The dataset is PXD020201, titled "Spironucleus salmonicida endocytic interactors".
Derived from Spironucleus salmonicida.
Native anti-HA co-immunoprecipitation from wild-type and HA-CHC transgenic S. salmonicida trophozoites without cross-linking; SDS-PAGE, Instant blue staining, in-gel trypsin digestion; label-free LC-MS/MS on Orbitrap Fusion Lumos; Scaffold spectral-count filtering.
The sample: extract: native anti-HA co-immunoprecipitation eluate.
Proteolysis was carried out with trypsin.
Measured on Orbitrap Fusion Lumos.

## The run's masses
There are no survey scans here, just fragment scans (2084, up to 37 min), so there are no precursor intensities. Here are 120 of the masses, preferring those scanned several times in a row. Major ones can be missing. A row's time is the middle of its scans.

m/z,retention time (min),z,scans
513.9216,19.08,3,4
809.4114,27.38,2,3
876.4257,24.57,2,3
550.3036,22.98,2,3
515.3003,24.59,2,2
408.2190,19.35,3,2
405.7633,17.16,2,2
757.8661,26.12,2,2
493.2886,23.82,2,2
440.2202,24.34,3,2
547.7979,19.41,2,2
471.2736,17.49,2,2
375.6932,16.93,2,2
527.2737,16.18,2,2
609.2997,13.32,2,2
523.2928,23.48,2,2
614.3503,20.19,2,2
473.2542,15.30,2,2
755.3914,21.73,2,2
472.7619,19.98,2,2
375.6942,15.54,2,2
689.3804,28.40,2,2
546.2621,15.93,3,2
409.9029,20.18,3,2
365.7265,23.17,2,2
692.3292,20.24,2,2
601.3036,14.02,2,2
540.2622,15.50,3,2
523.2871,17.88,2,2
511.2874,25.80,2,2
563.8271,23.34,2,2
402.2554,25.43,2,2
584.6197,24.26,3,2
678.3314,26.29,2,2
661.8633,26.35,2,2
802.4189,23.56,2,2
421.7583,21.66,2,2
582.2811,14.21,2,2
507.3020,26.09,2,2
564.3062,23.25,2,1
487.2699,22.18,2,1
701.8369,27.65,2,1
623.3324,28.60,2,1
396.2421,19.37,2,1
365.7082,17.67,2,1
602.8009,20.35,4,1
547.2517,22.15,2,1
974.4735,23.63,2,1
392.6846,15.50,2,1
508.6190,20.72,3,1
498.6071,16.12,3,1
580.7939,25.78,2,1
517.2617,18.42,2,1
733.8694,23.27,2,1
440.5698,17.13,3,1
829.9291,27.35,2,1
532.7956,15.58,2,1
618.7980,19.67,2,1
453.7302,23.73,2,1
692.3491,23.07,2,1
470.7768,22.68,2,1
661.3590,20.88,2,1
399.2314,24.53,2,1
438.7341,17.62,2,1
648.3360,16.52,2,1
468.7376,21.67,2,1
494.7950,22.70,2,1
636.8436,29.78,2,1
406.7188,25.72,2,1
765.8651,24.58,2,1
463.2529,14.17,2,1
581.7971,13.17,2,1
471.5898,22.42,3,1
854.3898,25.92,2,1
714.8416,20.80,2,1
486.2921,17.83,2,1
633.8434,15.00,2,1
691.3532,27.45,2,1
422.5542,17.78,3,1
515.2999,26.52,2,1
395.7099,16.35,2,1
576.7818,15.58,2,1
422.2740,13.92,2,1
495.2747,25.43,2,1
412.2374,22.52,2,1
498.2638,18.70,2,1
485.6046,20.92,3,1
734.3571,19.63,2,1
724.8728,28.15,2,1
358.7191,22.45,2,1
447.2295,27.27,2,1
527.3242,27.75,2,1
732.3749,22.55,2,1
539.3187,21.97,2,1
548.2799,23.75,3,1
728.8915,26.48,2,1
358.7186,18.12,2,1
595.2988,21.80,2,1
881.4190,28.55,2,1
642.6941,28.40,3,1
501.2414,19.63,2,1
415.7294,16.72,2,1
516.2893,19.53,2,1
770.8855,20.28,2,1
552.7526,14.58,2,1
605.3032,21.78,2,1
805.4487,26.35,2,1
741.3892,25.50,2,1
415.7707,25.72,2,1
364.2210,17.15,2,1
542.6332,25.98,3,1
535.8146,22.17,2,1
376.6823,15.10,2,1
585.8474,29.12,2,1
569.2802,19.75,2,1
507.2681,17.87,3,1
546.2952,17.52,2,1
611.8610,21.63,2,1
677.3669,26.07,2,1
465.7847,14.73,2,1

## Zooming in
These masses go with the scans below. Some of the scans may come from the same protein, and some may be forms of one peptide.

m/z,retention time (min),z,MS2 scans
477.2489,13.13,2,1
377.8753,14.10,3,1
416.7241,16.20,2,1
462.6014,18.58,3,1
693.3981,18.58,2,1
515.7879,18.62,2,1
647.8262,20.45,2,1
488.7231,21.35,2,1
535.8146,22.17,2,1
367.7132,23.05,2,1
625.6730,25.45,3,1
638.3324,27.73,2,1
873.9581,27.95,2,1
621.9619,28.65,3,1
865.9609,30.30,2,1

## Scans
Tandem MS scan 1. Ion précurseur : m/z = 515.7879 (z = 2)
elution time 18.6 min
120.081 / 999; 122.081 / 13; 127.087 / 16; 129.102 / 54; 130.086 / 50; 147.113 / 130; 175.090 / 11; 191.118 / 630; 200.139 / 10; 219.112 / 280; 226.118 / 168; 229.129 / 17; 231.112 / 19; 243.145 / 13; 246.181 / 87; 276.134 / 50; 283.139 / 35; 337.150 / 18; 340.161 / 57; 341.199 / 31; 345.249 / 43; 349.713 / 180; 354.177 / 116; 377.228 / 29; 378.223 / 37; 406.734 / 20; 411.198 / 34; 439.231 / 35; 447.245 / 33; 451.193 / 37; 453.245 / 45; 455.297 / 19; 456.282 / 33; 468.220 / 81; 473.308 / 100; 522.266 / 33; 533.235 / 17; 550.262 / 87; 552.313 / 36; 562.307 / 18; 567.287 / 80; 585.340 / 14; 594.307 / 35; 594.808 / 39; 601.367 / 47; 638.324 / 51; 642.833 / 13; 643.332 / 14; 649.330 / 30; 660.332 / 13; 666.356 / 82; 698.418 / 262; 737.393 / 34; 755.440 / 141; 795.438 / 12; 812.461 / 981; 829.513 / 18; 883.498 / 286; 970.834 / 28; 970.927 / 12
Peak assignments:
120.081	imm(F)
129.102	y1-H2O
130.086	y1-NH3
147.113	y1
191.118	a2
219.112	b2
226.118	int. PQ
246.181	y2
276.134	b3
283.139	int. GPQ
340.161	int. GGPQ
341.199	y6-NH3²⁺
345.249	y3
349.713	y6²⁺
354.177	int. PQQ
378.223	y7²⁺
406.734	y8²⁺
411.198	int. GPQQ
453.245	int. PQQV
455.297	y4-H2O
456.282	y4-NH3
473.308	y4
552.313	int. PQQVV
601.367	y5
698.418	y6
755.440	y7
795.438	y8-NH3
812.461	y8
883.498	y9
Candidate sequences:
  FAGGPQQVVK: 99%
Protein: Pyruvate kinase (SS50377_16865, V6LRS9)

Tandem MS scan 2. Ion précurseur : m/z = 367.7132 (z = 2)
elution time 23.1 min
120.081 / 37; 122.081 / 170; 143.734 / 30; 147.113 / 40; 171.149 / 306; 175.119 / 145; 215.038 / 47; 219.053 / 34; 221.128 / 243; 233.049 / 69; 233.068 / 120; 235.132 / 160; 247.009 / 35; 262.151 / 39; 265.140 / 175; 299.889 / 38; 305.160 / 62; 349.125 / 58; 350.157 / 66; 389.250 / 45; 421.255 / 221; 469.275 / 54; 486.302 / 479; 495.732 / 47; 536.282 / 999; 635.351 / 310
Peak assignments: none made
Candidate sequences: not identified

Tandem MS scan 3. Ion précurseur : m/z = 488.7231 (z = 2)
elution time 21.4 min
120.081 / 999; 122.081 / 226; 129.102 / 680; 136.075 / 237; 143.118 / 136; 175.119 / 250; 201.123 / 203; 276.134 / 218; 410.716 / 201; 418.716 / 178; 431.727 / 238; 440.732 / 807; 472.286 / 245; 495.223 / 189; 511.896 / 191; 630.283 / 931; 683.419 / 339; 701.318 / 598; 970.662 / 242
Peak assignments: none made
Candidate sequences: none found

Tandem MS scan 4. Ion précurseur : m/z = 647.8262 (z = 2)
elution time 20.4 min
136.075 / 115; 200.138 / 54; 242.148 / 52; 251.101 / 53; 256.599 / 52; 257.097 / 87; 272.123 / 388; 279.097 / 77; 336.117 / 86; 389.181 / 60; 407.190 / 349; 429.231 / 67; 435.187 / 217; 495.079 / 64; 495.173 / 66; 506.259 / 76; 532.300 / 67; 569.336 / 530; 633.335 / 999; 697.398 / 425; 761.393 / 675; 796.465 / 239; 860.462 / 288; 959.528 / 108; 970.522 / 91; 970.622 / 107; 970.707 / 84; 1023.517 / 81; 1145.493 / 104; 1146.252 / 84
Peak assignments:
136.075	imm(Y)
251.101	int. DY-CO
272.123	b3
279.097	int. DY
336.117	int. GDY
407.190	a4
435.187	b4
569.336	y5-CH4SO
633.335	y5
697.398	y6-CH4SO
761.393	y6
796.465	y7-CH4SO
860.462	y7
959.528	y8-CH4SO
1023.517	y8
Candidate sequences:
  VGDYVQPM(+15.99)TIR: 90%
Protein: Acyltransferase (SS50377_10500, V6M776)

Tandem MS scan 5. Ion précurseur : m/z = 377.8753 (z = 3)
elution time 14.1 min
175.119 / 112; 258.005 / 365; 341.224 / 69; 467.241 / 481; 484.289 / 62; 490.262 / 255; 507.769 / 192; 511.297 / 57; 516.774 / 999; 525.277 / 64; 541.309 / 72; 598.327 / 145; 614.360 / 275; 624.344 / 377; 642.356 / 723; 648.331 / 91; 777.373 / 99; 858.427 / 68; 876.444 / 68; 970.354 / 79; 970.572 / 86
Peak assignments:
175.119	y1
467.241	y8²⁺
484.289	b4
490.262	y4
507.769	y9-H2O²⁺
516.774	y9²⁺
541.309	b5
614.360	a6
624.344	b6-H2O
642.356	b6
648.331	y6
777.373	y7
Candidate sequences:
  VVREGTISDR: 99%
Protein: Pyruvate kinase (SS50377_16865, V6LRS9)

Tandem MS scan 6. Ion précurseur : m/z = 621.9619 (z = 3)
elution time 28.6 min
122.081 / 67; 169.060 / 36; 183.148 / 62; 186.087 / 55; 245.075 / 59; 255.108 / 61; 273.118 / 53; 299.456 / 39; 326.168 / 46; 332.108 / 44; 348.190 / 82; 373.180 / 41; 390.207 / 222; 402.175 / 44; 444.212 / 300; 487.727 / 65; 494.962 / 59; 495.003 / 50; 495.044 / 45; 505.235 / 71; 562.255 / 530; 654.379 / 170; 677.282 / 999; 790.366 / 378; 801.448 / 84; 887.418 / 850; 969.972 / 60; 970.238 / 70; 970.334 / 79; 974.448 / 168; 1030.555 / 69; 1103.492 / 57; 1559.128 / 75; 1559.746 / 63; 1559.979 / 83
Peak assignments:
169.060	b2-NH3
186.087	b2
245.075	int. DE
255.108	b3-H2O
273.118	b3
326.168	int. PLD
332.108	int. DES
348.190	int. SFI
373.180	y3-NH3
390.207	y3
402.175	b4-H2O
444.212	y8²⁺
487.727	y9²⁺
505.235	y4
562.255	y5
677.282	y6
790.366	y7
887.418	y8
974.448	y9
1103.492	y10
Candidate sequences:
  GQSFILDESPLDGDNTR: 99%
Protein: Pyruvate kinase (SS50377_16865, V6LRS9)

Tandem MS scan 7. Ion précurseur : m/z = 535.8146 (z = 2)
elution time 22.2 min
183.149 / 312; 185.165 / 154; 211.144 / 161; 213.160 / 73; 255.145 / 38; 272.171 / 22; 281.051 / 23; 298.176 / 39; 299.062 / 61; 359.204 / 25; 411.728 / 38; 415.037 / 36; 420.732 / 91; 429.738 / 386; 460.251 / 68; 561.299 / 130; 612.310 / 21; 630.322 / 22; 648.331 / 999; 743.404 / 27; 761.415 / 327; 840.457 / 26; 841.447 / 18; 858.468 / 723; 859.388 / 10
Peak assignments:
183.149	int. LP-CO
185.165	a2
211.144	int. LP
213.160	b2
255.145	y2-NH3
272.171	y2
298.176	int. PLS
359.204	y3
420.732	y8-H2O²⁺
429.738	y8²⁺
460.251	y4
561.299	y5
630.322	y6-H2O
648.331	y6
743.404	y7-H2O
761.415	y7
840.457	y8-H2O
841.447	y8-NH3
858.468	y8
Candidate sequences:
  VLPLSTTSPR: 99%
Protein: Pyruvate kinase (SS50377_16865, V6LRS9)

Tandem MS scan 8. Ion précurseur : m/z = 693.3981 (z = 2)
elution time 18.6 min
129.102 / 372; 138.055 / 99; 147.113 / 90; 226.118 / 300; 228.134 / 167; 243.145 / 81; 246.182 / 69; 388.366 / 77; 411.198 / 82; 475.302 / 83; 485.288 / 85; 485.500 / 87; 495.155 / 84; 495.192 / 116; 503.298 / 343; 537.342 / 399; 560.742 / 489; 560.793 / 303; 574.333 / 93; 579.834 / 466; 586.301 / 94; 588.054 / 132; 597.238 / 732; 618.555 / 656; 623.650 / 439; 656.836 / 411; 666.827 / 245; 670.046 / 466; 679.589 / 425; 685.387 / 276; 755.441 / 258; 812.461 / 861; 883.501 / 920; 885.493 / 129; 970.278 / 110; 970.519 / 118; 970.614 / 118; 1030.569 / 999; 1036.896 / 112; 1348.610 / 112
Against scan 1, this peptide measures about 355.22 Da heavier. The peaks in common include scan 1's y1, y2, y7, y8 and y9. Shifted by that mass: scan 1's b2 to 574.333 (b5 here).
Peak assignments:
129.102	y1-H2O
147.113	y1
228.134	b2
246.182	y2
411.198	int. GPQQ
475.302	a4
485.288	b4-H2O
503.298	b4
574.333	b5
579.834	y11²⁺
755.441	y7
812.461	y8
883.501	y9
1030.569	y10
Candidate sequences:
  INKFAGGPQQVVK: 99%
Protein: Pyruvate kinase (SS50377_16865, V6LRS9)

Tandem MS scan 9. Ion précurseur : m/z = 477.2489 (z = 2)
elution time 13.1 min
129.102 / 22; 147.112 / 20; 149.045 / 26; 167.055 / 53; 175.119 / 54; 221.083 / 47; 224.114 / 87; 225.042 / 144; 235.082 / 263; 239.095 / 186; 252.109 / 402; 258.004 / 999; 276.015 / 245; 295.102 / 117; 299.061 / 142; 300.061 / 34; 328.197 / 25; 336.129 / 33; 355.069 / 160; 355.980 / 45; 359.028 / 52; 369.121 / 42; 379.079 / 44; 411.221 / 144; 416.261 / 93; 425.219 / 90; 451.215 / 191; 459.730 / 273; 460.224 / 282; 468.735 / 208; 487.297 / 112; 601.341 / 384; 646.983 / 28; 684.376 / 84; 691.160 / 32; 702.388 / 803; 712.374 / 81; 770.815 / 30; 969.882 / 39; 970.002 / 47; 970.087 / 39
Peak assignments:
175.119	y1
224.114	a2
235.082	b2-NH3
252.109	b2
328.197	y3-NH3
336.129	b3-NH3
411.221	y8-H2O²⁺
416.261	y4
468.735	precursor-NH3²⁺
487.297	y5
601.341	y6
684.376	y7-H2O
702.388	y7
Candidate sequences:
  NHTNAAGIR: 99%
Protein: Pyruvate kinase (SS50377_16865, V6LRS9)

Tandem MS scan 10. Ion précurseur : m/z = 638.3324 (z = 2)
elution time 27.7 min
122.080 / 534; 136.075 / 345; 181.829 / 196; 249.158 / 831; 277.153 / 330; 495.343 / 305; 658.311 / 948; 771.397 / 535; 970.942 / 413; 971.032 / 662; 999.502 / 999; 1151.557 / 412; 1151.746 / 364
Peak assignments:
136.075	imm(Y)
249.158	a2
277.153	b2
658.311	y6
771.397	y7
999.502	y9
Candidate sequences:
  IYIDLPDAEAR: 90%
Protein: Topoisomerase II (SS50377_14418, V6LLR9)

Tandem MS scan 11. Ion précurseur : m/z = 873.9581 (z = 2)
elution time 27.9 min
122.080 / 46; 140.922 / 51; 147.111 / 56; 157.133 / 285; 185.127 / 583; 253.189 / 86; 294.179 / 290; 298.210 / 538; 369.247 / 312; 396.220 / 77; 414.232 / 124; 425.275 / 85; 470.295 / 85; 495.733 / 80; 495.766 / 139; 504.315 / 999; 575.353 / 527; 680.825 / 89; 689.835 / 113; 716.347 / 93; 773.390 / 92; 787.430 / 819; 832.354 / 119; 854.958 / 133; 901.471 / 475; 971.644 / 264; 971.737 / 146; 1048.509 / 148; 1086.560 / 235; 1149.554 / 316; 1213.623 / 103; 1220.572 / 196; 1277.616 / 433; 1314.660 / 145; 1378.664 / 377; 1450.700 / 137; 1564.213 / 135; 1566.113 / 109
Peak assignments:
147.111	y1
157.133	a2
185.127	b2
294.179	y2
298.210	b3
369.247	b4
470.295	b5
504.315	y4
575.353	y5
680.825	y13-H2O²⁺
689.835	y13²⁺
716.347	y14-H2O²⁺
773.390	y15-NH3²⁺
787.430	y7
901.471	y8
1048.509	y9
1149.554	y10
1277.616	y12
1314.660	y13-CH4SO
1378.664	y13
Candidate sequences:
  AILATGATM(+15.99)NPDAPLFK: 99%
Protein: Pyruvate kinase (SS50377_16865, V6LRS9)

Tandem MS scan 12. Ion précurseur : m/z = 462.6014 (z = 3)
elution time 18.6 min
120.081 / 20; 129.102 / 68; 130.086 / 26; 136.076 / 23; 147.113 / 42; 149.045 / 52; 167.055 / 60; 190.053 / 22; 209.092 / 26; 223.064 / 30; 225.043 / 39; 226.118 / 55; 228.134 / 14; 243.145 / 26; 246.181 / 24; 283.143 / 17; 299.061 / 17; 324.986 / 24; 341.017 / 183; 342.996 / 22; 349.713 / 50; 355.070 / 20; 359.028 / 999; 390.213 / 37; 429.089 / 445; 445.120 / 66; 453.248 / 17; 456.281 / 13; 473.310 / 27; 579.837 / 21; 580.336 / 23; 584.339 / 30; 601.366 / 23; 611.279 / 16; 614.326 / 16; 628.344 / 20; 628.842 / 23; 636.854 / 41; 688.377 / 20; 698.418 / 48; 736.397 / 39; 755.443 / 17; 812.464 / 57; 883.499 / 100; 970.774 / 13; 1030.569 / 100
Same neutral mass as scan 8, in a different charge state and at about the same time. The peaks in common include scan 8's b2, y1, y2, y7, y8, y9, y10 and y11²⁺.
Peak assignments:
120.081	imm(F)
129.102	y1-H2O
130.086	y1-NH3
147.113	y1
228.134	b2
243.145	b4-H2O²⁺
246.181	y2
349.713	y6²⁺
390.213	int. NKF
453.248	int. PQQV
456.281	y4-NH3
473.310	y4
579.837	y11²⁺
580.336	y11²⁺ isotope
584.339	y5-NH3
601.366	y5
614.326	b6-NH3
628.344	y12-NH3²⁺
628.842	y12-NH3²⁺ isotope
636.854	y12²⁺
688.377	b7
698.418	y6
755.443	y7
812.464	y8
883.499	y9
1030.569	y10
Candidate sequences:
  INKFAGGPQQVVK: 99%
Protein: Pyruvate kinase (SS50377_16865, V6LRS9)

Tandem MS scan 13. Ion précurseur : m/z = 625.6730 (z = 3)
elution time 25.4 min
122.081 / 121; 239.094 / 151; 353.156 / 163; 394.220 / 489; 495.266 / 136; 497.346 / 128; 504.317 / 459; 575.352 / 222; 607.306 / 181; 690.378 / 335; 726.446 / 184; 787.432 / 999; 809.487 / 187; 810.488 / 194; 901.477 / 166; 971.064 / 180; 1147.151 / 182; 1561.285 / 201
Relative to scan 11, the neutral mass is about 128.10 Da heavier. The peaks in common include that scan's y4, y5, y7 and y8. Moved by the same mass: scan 11's b4 to 497.346 (b5 here).
Peak assignments:
394.220	y7²⁺
497.346	b5
504.317	y4
575.352	y5
690.378	y6
726.446	b8
787.432	y7
809.487	b9-H2O
810.488	b9-H2O isotope
901.477	y8
Candidate sequences:
  KAILATGATM(+15.99)NPDAPLFK: 90%
Protein: Pyruvate kinase (SS50377_16865, V6LRS9)

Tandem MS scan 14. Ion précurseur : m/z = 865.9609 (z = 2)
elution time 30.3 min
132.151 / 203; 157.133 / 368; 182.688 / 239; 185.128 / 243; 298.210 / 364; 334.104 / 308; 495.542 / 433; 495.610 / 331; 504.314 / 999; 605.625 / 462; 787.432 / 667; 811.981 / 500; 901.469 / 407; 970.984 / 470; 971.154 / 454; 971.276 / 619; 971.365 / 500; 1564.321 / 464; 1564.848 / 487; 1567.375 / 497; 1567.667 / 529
Against scan 11, this peptide measures about 15.99 Da lighter. The peaks in common include that scan's b2, b3, y4, y7 and y8.
Peak assignments:
157.133	a2
185.128	b2
298.210	b3
504.314	y4
787.432	y7
901.469	y8
Candidate sequences:
  AILATGATMNPDAPLFK: 90%
Protein: Pyruvate kinase (SS50377_16865, V6LRS9)

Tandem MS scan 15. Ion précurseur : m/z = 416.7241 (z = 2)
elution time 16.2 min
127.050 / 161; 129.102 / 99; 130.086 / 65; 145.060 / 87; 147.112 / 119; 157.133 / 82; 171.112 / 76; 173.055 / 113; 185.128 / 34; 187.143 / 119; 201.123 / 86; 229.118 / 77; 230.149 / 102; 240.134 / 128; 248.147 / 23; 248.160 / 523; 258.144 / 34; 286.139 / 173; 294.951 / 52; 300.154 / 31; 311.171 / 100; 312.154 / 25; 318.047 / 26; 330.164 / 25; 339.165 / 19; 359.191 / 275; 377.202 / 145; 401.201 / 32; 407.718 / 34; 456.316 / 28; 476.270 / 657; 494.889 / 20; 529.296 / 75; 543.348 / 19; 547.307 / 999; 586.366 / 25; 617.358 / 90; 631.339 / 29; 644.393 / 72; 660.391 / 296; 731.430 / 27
Peak assignments:
129.102	y1-H2O
130.086	y1-NH3
145.060	a2
147.112	y1
157.133	int. LA-CO
171.112	int. AV
173.055	b2
185.128	int. LA
201.123	int. DL-CO
229.118	int. DL
230.149	y2-H2O
248.160	y2
258.144	a3
286.139	b3
300.154	int. DLA
312.154	int. VET-H2O
330.164	int. VET
339.165	b4-H2O
359.191	y3-H2O
377.202	y3
401.201	int. AVET
407.718	precursor-H2O²⁺
476.270	y4
529.296	y5-H2O
547.307	y5
660.391	y6
Candidate sequences:
  GDLAVETK: 99%
Protein: Pyruvate kinase (SS50377_16865, V6LRS9)

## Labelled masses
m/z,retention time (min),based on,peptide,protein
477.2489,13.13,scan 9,NHTNAAGIR,Pyruvate kinase (V6LRS9)
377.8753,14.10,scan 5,VVREGTISDR,Pyruvate kinase (V6LRS9)
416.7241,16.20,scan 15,GDLAVETK,Pyruvate kinase (V6LRS9)
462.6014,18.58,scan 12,INKFAGGPQQVVK,Pyruvate kinase (V6LRS9)
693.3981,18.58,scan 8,INKFAGGPQQVVK,Pyruvate kinase (V6LRS9)
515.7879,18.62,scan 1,FAGGPQQVVK,Pyruvate kinase (V6LRS9)
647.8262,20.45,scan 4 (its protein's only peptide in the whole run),VGDYVQPM(+15.99)TIR,Acyltransferase (V6M776) (rests on one peptide)
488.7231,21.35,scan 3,unlabelled,-
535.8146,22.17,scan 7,VLPLSTTSPR,Pyruvate kinase (V6LRS9)
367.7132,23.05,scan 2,unlabelled,-
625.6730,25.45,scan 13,KAILATGATM(+15.99)NPDAPLFK,Pyruvate kinase (V6LRS9)
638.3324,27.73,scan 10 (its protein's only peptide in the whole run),IYIDLPDAEAR,Topoisomerase II (V6LLR9) (rests on one peptide)
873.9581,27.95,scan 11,AILATGATM(+15.99)NPDAPLFK,Pyruvate kinase (V6LRS9)
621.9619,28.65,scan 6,GQSFILDESPLDGDNTR,Pyruvate kinase (V6LRS9)
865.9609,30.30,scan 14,AILATGATMNPDAPLFK,Pyruvate kinase (V6LRS9)

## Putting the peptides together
- Scans 1, 5, 6, 7, 8, 9, 11, 12, 13, 14 and 15: 9 peptides of Pyruvate kinase (SS50377_16865, V6LRS9). These scans cover residues 74-103, 135-143, 149-158, 167-176, 244-251 and 329-346 of its 346 residues.